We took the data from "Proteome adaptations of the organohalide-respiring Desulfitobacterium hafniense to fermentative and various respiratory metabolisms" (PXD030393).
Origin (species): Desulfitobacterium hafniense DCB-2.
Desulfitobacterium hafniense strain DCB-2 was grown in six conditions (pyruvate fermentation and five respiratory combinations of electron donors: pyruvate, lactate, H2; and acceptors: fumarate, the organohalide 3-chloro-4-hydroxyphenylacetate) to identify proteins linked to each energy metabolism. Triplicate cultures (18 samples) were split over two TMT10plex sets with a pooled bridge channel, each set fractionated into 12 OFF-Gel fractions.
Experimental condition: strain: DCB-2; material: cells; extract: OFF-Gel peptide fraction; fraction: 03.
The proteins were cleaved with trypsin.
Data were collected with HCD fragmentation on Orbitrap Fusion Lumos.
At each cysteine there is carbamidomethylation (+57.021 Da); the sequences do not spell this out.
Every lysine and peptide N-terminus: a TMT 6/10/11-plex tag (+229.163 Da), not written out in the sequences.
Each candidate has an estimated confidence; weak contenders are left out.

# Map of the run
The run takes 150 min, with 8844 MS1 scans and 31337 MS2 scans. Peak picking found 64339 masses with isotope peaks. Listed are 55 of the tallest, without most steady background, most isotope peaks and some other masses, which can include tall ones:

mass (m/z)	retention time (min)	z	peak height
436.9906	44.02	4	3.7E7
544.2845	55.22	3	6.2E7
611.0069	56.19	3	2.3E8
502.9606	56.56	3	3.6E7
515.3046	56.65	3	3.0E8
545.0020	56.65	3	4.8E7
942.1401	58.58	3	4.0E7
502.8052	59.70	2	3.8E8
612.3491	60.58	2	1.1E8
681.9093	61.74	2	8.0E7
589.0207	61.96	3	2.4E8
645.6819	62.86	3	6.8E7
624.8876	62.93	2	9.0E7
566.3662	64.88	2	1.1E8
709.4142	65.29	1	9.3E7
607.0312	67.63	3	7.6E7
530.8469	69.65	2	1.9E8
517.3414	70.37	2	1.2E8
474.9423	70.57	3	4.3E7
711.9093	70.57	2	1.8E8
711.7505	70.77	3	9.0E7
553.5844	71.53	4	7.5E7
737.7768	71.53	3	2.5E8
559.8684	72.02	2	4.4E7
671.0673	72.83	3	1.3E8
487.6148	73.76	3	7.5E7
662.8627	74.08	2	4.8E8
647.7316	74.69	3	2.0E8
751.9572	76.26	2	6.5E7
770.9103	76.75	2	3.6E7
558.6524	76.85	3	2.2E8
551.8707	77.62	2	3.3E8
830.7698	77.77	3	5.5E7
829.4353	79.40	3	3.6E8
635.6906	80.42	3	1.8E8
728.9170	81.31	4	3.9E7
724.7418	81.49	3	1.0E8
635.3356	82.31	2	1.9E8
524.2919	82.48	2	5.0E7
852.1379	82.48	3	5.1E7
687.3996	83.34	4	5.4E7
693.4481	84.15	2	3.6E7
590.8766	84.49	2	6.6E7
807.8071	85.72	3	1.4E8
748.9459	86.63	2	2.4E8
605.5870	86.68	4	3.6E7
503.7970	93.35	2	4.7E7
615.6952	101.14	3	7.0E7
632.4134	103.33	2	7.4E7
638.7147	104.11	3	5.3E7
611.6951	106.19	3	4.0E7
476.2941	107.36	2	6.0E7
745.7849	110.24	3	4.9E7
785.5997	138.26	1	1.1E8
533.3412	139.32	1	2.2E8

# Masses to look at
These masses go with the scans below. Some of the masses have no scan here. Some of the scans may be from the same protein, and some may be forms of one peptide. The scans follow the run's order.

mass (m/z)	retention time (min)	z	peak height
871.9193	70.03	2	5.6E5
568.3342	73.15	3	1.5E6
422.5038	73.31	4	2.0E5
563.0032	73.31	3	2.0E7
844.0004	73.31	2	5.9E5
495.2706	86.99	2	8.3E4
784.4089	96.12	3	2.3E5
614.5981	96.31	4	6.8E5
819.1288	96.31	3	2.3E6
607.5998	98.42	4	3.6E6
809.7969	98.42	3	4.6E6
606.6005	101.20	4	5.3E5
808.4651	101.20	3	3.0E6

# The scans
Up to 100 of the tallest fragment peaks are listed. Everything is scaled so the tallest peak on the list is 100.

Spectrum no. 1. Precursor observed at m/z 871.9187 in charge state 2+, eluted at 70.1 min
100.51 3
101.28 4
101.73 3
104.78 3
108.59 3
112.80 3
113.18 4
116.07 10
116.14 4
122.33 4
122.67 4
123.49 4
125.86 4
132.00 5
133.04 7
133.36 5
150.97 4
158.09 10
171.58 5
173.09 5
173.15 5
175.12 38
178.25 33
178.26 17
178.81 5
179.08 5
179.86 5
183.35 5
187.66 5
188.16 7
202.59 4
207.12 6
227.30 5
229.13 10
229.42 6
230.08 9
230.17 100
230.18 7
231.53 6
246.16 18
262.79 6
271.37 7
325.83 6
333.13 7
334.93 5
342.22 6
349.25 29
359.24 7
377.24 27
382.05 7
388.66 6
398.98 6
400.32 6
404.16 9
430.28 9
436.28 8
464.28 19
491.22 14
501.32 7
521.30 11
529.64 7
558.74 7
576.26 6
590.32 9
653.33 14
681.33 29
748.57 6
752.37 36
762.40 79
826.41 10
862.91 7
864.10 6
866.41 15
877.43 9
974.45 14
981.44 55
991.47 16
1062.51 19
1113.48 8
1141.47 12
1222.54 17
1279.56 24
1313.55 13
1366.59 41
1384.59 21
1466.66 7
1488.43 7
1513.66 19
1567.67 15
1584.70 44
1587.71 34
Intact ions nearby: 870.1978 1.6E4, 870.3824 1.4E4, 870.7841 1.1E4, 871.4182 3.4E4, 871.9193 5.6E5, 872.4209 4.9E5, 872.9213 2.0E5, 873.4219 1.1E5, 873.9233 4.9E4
Putative peptide: FSGCANDCTAAIAR, near certain
Protein: Sulfite reductase, dissimilatory-type alpha subunit (Dhaf_0252, B8G0Q1)
Peaks accounted for:
133.04: imm C(cam)
158.09: y_1-NH3
173.09: int(TA)
175.12: y_1
229.13: y_2-NH3
230.08: int(ND)
230.17: whole tag
246.16: y_2
333.13: int(CTA)
342.22: y_3-NH3
349.25: a_1
359.24: y_3
377.24: b_1
404.16: int(CTAA)
430.28: y_4
436.28: a_2
464.28: b_2
501.32: y_5
521.30: b_3
653.33: a_4
681.33: b_4
752.37: b_5
762.40: y_7
862.91: prec-H2O++
866.41: b_6
877.43: y_8
974.45: y_9-NH3
981.44: b_7
991.47: y_9
1062.51: y_10
1113.48: a_8
1141.47: b_8
1222.54: y_11
1279.56: y_12
1313.55: b_10
1366.59: y_13
1384.59: b_11

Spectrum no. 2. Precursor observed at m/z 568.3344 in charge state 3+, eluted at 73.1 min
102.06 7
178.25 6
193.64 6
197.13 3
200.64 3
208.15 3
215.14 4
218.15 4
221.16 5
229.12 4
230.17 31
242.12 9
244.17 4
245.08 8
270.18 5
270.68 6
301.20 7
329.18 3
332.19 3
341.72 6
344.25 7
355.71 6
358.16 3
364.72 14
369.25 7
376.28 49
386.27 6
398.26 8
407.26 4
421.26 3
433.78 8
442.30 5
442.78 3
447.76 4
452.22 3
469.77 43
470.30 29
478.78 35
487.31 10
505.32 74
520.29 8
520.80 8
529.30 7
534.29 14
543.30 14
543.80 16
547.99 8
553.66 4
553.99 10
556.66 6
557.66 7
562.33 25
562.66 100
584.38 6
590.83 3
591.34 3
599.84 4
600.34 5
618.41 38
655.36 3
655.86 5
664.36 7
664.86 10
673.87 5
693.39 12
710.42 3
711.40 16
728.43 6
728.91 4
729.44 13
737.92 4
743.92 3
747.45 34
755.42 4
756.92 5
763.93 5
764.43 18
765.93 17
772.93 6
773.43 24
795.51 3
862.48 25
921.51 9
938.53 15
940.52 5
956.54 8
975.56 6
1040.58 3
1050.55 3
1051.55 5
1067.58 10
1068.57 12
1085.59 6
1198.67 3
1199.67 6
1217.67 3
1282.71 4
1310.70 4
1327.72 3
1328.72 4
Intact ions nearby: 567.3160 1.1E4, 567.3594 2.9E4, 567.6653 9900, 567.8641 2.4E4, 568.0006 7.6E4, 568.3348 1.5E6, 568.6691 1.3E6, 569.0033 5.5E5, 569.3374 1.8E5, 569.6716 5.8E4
Putative peptide: RTP[Oxidation]QLDELEK, likely
Protein: Sulfite reductase, dissimilatory-type alpha subunit (Dhaf_0252, B8G0Q1), if the peptide is right
Peaks accounted for:
102.06: imm E
193.64: b_1++
229.12: int(LD)
230.17: whole tag
242.12: int(P[Oxidation]Q)
244.17: b_2++
245.08: int(DE)
355.71: b_4-H2O++
358.16: int(LDE)
364.72: b_4++
376.28: y_1
386.27: b_1
421.26: b_5++
469.77: b_6-H2O++
470.30: b_2-NH3
478.78: b_6++
487.31: y_2-H2O
505.32: y_2
534.29: b_7-H2O++
543.30: b_7++
543.80: y_7-NH3++
562.33: prec-H2O+++
590.83: b_8-H2O++
591.34: b_8-H2O++ M+1
599.84: b_8++
600.34: b_8++ M+1
618.41: y_3
655.36: b_9-H2O++
655.86: b_9-H2O++ M+1
664.36: b_9++
664.86: b_9++ M+1
710.42: b_4-H2O
711.40: b_4-NH3
728.43: b_4
729.44: y_4-H2O
747.45: y_4
862.48: y_5
938.53: b_6-H2O
956.54: b_6
975.56: y_6
1067.58: b_7-H2O
1068.57: b_7-H2O M+1
1085.59: b_7
1198.67: b_8
1327.72: b_9
1328.72: b_9 M+1

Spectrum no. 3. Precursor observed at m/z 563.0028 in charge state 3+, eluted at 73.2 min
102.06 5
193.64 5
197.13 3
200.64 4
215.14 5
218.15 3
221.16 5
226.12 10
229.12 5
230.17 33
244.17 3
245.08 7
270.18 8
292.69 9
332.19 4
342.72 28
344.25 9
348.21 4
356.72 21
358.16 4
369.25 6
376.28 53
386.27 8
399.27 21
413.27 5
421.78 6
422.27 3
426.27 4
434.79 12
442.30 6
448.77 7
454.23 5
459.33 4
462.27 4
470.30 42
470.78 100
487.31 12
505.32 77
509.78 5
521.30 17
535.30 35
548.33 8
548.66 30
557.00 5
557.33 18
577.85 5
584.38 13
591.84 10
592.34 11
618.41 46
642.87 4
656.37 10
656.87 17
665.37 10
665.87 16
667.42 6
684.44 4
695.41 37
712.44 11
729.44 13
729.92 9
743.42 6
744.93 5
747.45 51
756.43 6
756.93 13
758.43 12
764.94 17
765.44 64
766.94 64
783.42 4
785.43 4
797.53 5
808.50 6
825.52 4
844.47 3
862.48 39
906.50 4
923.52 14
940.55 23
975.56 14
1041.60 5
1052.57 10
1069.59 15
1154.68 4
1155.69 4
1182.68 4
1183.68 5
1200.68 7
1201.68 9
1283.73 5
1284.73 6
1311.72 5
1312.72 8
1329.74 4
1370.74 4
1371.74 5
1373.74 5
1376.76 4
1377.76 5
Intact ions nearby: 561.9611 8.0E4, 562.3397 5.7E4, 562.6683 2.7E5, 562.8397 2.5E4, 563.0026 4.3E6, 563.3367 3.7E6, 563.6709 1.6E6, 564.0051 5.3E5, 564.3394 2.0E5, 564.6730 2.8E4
Putative peptide: RTPQLDELEK, near certain
Protein: Sulfite reductase, dissimilatory-type alpha subunit (Dhaf_0252, B8G0Q1)
Peaks accounted for:
102.06: imm E
193.64: b_1++
226.12: int(PQ)
229.12: int(LD)
230.17: whole tag
244.17: b_2++
245.08: int(DE)
292.69: b_3++
348.21: b_4-NH3++
356.72: b_4++
358.16: int(LDE)
376.28: y_1
386.27: b_1
413.27: b_5++
454.23: int(PQLD)
459.33: a_2
462.27: b_6-NH3++
470.30: b_2-NH3
470.78: b_6++
487.31: y_2-H2O
505.32: y_2
535.30: b_7++
557.00: prec-H2O+++
584.38: b_3
591.84: b_8++
592.34: b_8++ M+1
618.41: y_3
656.37: b_9++
684.44: a_4
695.41: b_4-NH3
712.44: b_4
729.44: y_4-H2O
747.45: y_4
797.53: a_5
808.50: b_5-NH3
825.52: b_5
844.47: y_5-H2O
862.48: y_5
923.52: b_6-NH3
940.55: b_6
975.56: y_6
1041.60: a_7
1052.57: b_7-NH3
1069.59: b_7
1154.68: a_8
1155.69: a_8 M+1
1182.68: b_8
1183.68: b_8 M+1
1200.68: y_8
1201.68: y_8 M+1
1283.73: y_9-H2O
1284.73: y_9-H2O M+1
1311.72: b_9

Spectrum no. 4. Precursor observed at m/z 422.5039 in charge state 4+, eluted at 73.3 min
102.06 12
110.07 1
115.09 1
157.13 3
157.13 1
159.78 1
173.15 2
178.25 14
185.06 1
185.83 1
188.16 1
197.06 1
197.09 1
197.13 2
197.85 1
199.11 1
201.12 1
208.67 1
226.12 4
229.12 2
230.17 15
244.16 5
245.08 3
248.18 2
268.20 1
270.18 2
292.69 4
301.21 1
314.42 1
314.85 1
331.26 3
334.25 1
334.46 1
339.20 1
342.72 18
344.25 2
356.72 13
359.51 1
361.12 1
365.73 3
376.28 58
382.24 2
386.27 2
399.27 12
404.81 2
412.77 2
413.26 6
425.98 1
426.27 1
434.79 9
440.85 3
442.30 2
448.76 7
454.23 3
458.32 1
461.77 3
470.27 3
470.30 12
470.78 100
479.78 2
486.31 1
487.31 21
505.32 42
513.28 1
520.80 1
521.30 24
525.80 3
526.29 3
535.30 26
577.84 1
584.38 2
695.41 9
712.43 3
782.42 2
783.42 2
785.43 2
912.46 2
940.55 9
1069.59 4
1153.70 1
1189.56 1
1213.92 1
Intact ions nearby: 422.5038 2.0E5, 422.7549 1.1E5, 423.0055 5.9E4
The same neutral mass as scan 3, at another charge and at about the same time. Shared peaks include scan 3's b_4++, b_5++, b_6, b_6++, b_7, b_7++, y_1 and y_2.
Putative peptide: RTPQLDELEK, near certain
Protein: Sulfite reductase, dissimilatory-type alpha subunit (Dhaf_0252, B8G0Q1)
Peaks accounted for:
102.06: imm E
199.11: int(TP)
201.12: int(LD-CO)
226.12: int(PQ)
229.12: int(LD)
230.17: whole tag
244.16: y_2-H2O++
245.08: int(DE)
292.69: b_3++
339.20: int(PQL)
356.72: b_4++
376.28: y_1
386.27: b_1
413.26: b_5++
454.23: int(PQLD)
461.77: b_6-H2O++
470.30: b_2-NH3
470.78: b_6++
487.31: y_2-H2O
505.32: y_2
526.29: b_7-H2O++
535.30: b_7++
584.38: b_3
695.41: b_4-NH3
712.43: b_4
940.55: b_6
1069.59: b_7

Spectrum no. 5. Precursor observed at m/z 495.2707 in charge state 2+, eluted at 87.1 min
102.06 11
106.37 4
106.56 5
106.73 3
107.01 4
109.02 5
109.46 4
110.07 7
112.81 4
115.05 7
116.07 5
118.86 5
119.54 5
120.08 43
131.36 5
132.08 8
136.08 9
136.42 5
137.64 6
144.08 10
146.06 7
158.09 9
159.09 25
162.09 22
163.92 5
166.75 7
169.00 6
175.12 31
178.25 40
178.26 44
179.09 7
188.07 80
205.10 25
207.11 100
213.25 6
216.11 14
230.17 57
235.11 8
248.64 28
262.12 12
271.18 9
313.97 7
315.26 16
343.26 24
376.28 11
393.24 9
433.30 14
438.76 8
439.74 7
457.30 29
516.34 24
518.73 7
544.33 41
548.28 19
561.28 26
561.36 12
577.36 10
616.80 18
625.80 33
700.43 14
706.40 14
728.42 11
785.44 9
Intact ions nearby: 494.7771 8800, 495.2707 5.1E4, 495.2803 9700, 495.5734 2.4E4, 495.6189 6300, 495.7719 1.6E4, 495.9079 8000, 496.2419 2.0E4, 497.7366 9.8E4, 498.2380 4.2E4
Putative peptide: INSPSGW, very likely
Protein: Sulfite reductase, dissimilatory-type alpha subunit (Dhaf_0252, B8G0Q1)
Peaks accounted for:
159.09: imm W
205.10: y_1
230.17: whole tag
262.12: y_2
315.26: a_1
343.26: b_1
457.30: b_2
516.34: a_3
544.33: b_3
700.43: a_5
728.42: b_5
785.44: b_6

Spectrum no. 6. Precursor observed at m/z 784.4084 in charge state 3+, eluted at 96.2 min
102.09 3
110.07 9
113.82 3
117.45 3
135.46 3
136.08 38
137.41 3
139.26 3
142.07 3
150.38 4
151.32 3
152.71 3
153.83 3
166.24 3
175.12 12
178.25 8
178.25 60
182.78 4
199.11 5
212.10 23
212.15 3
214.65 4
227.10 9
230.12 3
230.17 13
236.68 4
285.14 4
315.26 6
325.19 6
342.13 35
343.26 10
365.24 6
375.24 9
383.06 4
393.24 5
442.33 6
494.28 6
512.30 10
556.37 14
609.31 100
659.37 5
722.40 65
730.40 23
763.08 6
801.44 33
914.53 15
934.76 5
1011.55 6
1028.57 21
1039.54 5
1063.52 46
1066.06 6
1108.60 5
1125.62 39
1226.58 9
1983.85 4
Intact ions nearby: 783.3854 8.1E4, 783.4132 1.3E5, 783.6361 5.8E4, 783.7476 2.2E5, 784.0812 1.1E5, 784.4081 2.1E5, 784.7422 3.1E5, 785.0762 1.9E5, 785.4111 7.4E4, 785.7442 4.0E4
Putative peptide: YTDLPEDYPNLAAFHTVR, near certain
Protein: Sulfite reductase, dissimilatory-type alpha subunit (Dhaf_0252, B8G0Q1)
Peaks accounted for:
110.07: imm H
136.08: imm Y
175.12: y_1
199.11: int(PE-CO)
212.10: int(PN)
227.10: int(PE)
230.17: whole tag
285.14: int(FH)
325.19: int(PNL)
342.13: int(PED)
365.24: a_1
375.24: y_3
393.24: b_1
494.28: b_2
512.30: y_4
609.31: b_3
659.37: y_5
722.40: b_4
730.40: y_6
801.44: y_7
914.53: y_8
1011.55: y_9-NH3
1028.57: y_9
1063.52: b_7
1108.60: y_10-NH3
1125.62: y_10
1226.58: b_8

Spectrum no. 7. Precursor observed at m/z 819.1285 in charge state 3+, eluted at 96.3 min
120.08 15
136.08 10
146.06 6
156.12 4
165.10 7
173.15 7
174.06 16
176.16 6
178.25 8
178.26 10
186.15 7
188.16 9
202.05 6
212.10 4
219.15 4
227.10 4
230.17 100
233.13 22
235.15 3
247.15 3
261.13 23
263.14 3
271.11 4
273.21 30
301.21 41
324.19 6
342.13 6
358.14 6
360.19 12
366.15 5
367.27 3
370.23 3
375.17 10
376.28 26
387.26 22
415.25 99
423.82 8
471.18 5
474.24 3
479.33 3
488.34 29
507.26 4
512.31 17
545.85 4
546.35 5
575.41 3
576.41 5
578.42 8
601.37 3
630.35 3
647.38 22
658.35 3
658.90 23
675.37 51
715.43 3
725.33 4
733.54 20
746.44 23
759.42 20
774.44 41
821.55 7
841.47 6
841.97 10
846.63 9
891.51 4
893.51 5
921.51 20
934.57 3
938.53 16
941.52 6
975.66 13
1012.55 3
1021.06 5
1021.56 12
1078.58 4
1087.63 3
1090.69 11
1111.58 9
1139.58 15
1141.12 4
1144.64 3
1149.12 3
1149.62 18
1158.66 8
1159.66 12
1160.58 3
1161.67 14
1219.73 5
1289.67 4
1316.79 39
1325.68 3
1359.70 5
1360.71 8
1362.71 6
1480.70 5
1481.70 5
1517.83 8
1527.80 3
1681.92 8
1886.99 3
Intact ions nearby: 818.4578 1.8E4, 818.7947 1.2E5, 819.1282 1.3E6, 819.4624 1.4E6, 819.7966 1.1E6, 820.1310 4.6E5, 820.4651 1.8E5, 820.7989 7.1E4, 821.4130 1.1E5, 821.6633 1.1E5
Putative peptide: ANPYVFW[Dioxidation]PEDEIKK, very likely
Protein: Sulfite reductase, dissimilatory-type alpha subunit (Dhaf_0252, B8G0Q1)
Peaks accounted for:
120.08: imm F
136.08: imm Y
212.10: int(NP)
219.15: int(VF-CO)
227.10: int(PE)
230.17: whole tag
233.13: int(PY-CO)
235.15: int(YV-CO)
247.15: int(VF)
261.13: int(PY)
263.14: int(YV)
273.21: a_1
301.21: b_1
342.13: int(PED)
360.19: int(PYV)
366.15: int(FW[Dioxidation])
367.27: y_2++
375.17: int(NPY)
376.28: y_1
387.26: a_2
415.25: b_2
423.82: y_3++
471.18: int(PEDE)
474.24: int(NPYV)
479.33: y_4-H2O++
488.34: y_4++
507.26: int(PYVF)
512.31: b_3
545.85: y_5++
546.35: y_5++ M+1
601.37: y_6-H2O++
647.38: a_4
658.35: b_4-NH3
658.90: y_7++
675.37: b_4
715.43: int(DEIK)
725.33: int(PYVFW[Dioxidation])
733.54: y_2
746.44: a_5
759.42: y_8-NH3++
774.44: b_5
841.47: y_9++
841.97: y_9++ M+1
846.63: y_3
893.51: a_6
921.51: b_6
941.52: int(PEDEIK)
975.66: y_4
1012.55: y_12-NH3++
1021.06: y_12++
1021.56: y_12++ M+1
1090.69: y_5
1111.58: a_7
1139.58: b_7
1219.73: y_6
1316.79: y_7
1480.70: b_10
1481.70: b_10 M+1
1517.83: y_8-NH3
1681.92: y_9

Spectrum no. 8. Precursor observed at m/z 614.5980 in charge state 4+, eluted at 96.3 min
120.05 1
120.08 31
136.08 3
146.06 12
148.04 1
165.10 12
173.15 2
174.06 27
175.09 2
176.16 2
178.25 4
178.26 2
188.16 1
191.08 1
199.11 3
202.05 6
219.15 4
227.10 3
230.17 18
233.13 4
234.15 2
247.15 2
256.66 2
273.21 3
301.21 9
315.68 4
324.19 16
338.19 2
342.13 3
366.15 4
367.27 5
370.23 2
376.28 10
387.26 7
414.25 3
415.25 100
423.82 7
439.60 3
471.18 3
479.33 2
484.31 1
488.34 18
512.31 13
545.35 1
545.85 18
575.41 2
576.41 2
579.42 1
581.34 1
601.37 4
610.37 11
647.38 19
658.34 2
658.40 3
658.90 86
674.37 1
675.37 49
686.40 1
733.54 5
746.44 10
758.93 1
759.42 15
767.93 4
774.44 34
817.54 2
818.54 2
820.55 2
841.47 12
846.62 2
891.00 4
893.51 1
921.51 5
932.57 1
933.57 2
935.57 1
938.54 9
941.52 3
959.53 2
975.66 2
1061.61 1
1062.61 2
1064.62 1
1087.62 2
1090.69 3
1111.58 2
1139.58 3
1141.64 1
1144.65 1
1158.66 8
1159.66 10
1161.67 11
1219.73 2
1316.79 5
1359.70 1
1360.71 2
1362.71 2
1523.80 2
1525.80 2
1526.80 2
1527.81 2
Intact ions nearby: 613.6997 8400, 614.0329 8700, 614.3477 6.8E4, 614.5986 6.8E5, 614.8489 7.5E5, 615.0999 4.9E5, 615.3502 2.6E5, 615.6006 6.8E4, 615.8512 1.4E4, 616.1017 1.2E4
Same neutral mass as scan 7, in a different charge state and at about the same time. Shared peaks include that scan's y_4, y_4++, y_5, y_5++, y_6, y_7, y_7++ and y_9++.
Putative peptide: ANPYVFW[Dioxidation]PEDEIKK, very likely
Protein: Sulfite reductase, dissimilatory-type alpha subunit (Dhaf_0252, B8G0Q1)
Peaks accounted for:
120.08: imm F
136.08: imm Y
199.11: int(PE-CO)
219.15: int(VF-CO)
227.10: int(PE)
230.17: whole tag
247.15: int(VF)
273.21: a_1
301.21: b_1
342.13: int(PED)
366.15: int(FW[Dioxidation])
367.27: y_2++
376.28: y_1
387.26: a_2
415.25: b_2
423.82: y_3++
439.60: y_7+++
471.18: int(PEDE)
479.33: y_4-H2O++
484.31: a_3
488.34: y_4++
512.31: b_3
545.85: y_5++
601.37: y_6-H2O++
610.37: y_6++
647.38: a_4
658.34: b_4-NH3
658.90: y_7++
675.37: b_4
733.54: y_2
746.44: a_5
758.93: y_8-H2O++
759.42: y_8-NH3++
767.93: y_8++
774.44: b_5
841.47: y_9++
846.62: y_3
891.00: y_10++
893.51: a_6
921.51: b_6
941.52: int(PEDEIK)
975.66: y_4
1090.69: y_5
1111.58: a_7
1139.58: b_7
1219.73: y_6
1316.79: y_7

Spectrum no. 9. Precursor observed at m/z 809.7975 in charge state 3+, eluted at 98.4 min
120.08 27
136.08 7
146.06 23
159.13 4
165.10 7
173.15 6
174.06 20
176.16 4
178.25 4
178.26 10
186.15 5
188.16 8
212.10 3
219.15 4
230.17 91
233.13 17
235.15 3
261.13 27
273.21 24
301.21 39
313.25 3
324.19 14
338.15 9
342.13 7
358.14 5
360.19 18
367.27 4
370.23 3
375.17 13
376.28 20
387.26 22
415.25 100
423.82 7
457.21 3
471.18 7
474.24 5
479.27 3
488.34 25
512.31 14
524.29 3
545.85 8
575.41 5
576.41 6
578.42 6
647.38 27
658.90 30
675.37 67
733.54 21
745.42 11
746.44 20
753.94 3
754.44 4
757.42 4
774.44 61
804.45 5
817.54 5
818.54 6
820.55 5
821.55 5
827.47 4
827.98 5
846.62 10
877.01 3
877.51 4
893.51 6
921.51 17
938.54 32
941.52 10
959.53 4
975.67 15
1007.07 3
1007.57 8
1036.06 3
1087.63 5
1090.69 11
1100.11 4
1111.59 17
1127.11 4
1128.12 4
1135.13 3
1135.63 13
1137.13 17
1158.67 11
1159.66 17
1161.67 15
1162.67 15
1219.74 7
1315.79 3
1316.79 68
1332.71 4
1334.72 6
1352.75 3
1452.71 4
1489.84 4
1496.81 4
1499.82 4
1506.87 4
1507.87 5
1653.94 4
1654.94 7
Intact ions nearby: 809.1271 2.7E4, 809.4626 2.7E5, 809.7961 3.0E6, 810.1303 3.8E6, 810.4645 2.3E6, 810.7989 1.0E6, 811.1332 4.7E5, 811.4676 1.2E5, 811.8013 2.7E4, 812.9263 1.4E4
Against scan 8, the neutral mass is about 27.99 Da lighter. Shared peaks include that scan's y_3++, y_4, y_4++, y_5, y_5++, y_6, y_7 and y_7++. Moved by the same mass, divided by the ion's charge: that scan's b_7 to 1111.59, y_8++ to 753.94, y_9++ to 827.47, y_10++ to 877.01.
Putative peptide: ANPYVFW[Trp->Kynurenin]PEDEIKK, very likely
Protein: Sulfite reductase, dissimilatory-type alpha subunit (Dhaf_0252, B8G0Q1)
Peaks accounted for:
120.08: imm F
136.08: imm Y
212.10: int(NP)
230.17: whole tag
233.13: int(PY-CO)
261.13: int(PY)
273.21: a_1
301.21: b_1
338.15: int(FW[Trp->Kynurenin])
342.13: int(PED)
360.19: int(PYV)
367.27: y_2++
375.17: int(NPY)
376.28: y_1
387.26: a_2
415.25: b_2
423.82: y_3++
471.18: int(PEDE)
474.24: int(NPYV)
488.34: y_4++
512.31: b_3
545.85: y_5++
647.38: a_4
658.90: y_7++
675.37: b_4
733.54: y_2
745.42: y_8-NH3++
746.44: a_5
753.94: y_8++
754.44: y_8++ M+1
757.42: b_5-NH3
774.44: b_5
827.47: y_9++
827.98: y_9++ M+1
846.62: y_3
877.01: y_10++
877.51: y_10++ M+1
893.51: a_6
921.51: b_6
941.52: int(PEDEIK)
975.67: y_4
1007.07: y_12++
1090.69: y_5
1111.59: b_7
1219.74: y_6
1316.79: y_7
1452.71: b_10
1489.84: y_8-NH3
1506.87: y_8
1507.87: y_8 M+1
1653.94: y_9
1654.94: y_9 M+1

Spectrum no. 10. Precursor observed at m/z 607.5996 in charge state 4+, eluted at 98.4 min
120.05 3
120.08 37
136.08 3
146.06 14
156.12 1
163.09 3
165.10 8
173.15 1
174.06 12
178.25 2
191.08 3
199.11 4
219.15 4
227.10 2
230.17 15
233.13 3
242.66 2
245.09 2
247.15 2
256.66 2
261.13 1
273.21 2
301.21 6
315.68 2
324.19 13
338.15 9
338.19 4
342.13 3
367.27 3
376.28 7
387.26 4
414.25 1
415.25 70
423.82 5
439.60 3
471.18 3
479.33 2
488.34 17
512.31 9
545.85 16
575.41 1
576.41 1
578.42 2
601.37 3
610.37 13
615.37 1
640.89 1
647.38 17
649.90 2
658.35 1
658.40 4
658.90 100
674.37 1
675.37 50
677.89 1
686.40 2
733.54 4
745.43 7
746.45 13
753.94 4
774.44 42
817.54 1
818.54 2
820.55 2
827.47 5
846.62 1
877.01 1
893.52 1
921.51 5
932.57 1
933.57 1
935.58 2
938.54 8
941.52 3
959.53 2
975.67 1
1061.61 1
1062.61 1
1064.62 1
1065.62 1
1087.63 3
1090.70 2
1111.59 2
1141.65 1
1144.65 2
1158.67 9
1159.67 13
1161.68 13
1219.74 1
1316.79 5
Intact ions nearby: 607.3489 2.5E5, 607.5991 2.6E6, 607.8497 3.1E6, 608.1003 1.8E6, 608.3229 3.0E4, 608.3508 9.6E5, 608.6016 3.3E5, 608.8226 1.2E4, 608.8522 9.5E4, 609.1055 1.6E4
The same neutral mass as scan 9, at another charge and at about the same time. The peaks in common include scan 9's y_5, y_5++, y_6, y_7, y_7++, y_8++, y_9++ and y_10++.
Putative peptide: ANPYVFW[Trp->Kynurenin]PEDEIKK, very likely
Protein: Sulfite reductase, dissimilatory-type alpha subunit (Dhaf_0252, B8G0Q1)
Peaks accounted for:
120.08: imm F
136.08: imm Y
199.11: int(PE-CO)
219.15: int(VF-CO)
227.10: int(PE)
230.17: whole tag
233.13: int(PY-CO)
247.15: int(VF)
261.13: int(PY)
273.21: a_1
301.21: b_1
338.15: int(FW[Trp->Kynurenin])
342.13: int(PED)
367.27: y_2++
376.28: y_1
387.26: a_2
415.25: b_2
423.82: y_3++
439.60: y_7+++
471.18: int(PEDE)
479.33: y_4-H2O++
488.34: y_4++
512.31: b_3
545.85: y_5++
601.37: y_6-H2O++
610.37: y_6++
647.38: a_4
649.90: y_7-H2O++
658.35: b_4-NH3
658.90: y_7++
675.37: b_4
733.54: y_2
745.43: y_8-NH3++
746.45: a_5
753.94: y_8++
774.44: b_5
827.47: y_9++
846.62: y_3
877.01: y_10++
893.52: a_6
921.51: b_6
941.52: int(PEDEIK)
975.67: y_4
1090.70: y_5
1111.59: b_7
1219.74: y_6
1316.79: y_7

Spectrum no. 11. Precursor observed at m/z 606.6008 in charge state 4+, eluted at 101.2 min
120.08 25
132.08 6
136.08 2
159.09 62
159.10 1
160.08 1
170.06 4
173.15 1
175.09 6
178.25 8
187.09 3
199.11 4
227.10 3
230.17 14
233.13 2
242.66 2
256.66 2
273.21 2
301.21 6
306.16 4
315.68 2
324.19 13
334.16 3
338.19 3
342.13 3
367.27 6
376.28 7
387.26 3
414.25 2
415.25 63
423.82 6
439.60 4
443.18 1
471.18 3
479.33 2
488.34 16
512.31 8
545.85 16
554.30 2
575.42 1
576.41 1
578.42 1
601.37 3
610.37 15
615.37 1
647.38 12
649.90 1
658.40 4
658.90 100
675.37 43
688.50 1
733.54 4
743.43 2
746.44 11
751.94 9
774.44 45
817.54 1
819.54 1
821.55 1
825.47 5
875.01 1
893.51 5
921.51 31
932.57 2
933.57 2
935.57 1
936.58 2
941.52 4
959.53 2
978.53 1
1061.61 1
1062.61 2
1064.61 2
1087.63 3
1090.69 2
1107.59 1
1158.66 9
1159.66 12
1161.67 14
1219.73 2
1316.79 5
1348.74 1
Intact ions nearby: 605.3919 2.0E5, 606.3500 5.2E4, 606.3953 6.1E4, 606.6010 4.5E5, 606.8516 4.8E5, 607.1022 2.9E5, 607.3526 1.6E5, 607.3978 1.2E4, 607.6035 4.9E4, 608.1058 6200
Compared with scan 10, this peptide measures about 4.00 Da lighter. Recurring here: that scan's y_4++, y_5, y_5++, y_6, y_6++, y_7, y_7++ and y_7+++. Shifted by that mass, divided by the ion's charge: that scan's b_7 to 1107.59, y_8++ to 751.94, y_9++ to 825.47, y_10++ to 875.01.
Putative peptide: ANPYVFWPEDEIKK, near certain
Protein: Sulfite reductase, dissimilatory-type alpha subunit (Dhaf_0252, B8G0Q1)
Peaks accounted for:
120.08: imm F
136.08: imm Y
159.09: imm W
199.11: int(PE-CO)
227.10: int(PE)
230.17: whole tag
273.21: a_1
301.21: b_1
306.16: int(FW-CO)
334.16: int(FW)
342.13: int(PED)
367.27: y_2++
376.28: y_1
387.26: a_2
415.25: b_2
423.82: y_3++
439.60: y_7+++
471.18: int(PEDE)
479.33: y_4-H2O++
488.34: y_4++
512.31: b_3
545.85: y_5++
601.37: y_6-H2O++
610.37: y_6++
647.38: a_4
649.90: y_7-H2O++
658.90: y_7++
675.37: b_4
733.54: y_2
743.43: y_8-NH3++
746.44: a_5
751.94: y_8++
774.44: b_5
825.47: y_9++
875.01: y_10++
893.51: a_6
921.51: b_6
941.52: int(PEDEIK)
1090.69: y_5
1107.59: b_7
1219.73: y_6
1316.79: y_7

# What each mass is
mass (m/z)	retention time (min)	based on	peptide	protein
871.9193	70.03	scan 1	FSGCANDCTAAIAR	Sulfite reductase, dissimilatory-type alpha subunit (B8G0Q1)
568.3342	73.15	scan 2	RTP[Oxidation]QLDELEK (uncertain)	Sulfite reductase, dissimilatory-type alpha subunit (B8G0Q1), if the peptide is right
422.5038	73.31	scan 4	RTPQLDELEK	Sulfite reductase, dissimilatory-type alpha subunit (B8G0Q1)
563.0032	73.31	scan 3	RTPQLDELEK	Sulfite reductase, dissimilatory-type alpha subunit (B8G0Q1)
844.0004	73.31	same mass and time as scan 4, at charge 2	RTPQLDELEK	Sulfite reductase, dissimilatory-type alpha subunit (B8G0Q1)
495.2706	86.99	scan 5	INSPSGW	Sulfite reductase, dissimilatory-type alpha subunit (B8G0Q1)
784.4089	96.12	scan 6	YTDLPEDYPNLAAFHTVR	Sulfite reductase, dissimilatory-type alpha subunit (B8G0Q1)
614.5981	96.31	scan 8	ANPYVFW[Dioxidation]PEDEIKK	Sulfite reductase, dissimilatory-type alpha subunit (B8G0Q1)
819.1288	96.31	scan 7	ANPYVFW[Dioxidation]PEDEIKK	Sulfite reductase, dissimilatory-type alpha subunit (B8G0Q1)
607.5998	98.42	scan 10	ANPYVFW[Trp->Kynurenin]PEDEIKK	Sulfite reductase, dissimilatory-type alpha subunit (B8G0Q1)
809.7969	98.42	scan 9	ANPYVFW[Trp->Kynurenin]PEDEIKK	Sulfite reductase, dissimilatory-type alpha subunit (B8G0Q1)
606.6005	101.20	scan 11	ANPYVFWPEDEIKK	Sulfite reductase, dissimilatory-type alpha subunit (B8G0Q1)
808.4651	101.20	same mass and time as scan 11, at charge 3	ANPYVFWPEDEIKK	Sulfite reductase, dissimilatory-type alpha subunit (B8G0Q1)

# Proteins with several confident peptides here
- Scans 1, 3, 4, 5, 6, 7, 8, 9, 10 and 11: 5 peptides of Sulfite reductase, dissimilatory-type alpha subunit (Dhaf_0252, B8G0Q1). These scans cover residues 5-14, 71-95, 204-217 and 384-397 of its 397 residues. Scan 2 may belong here too.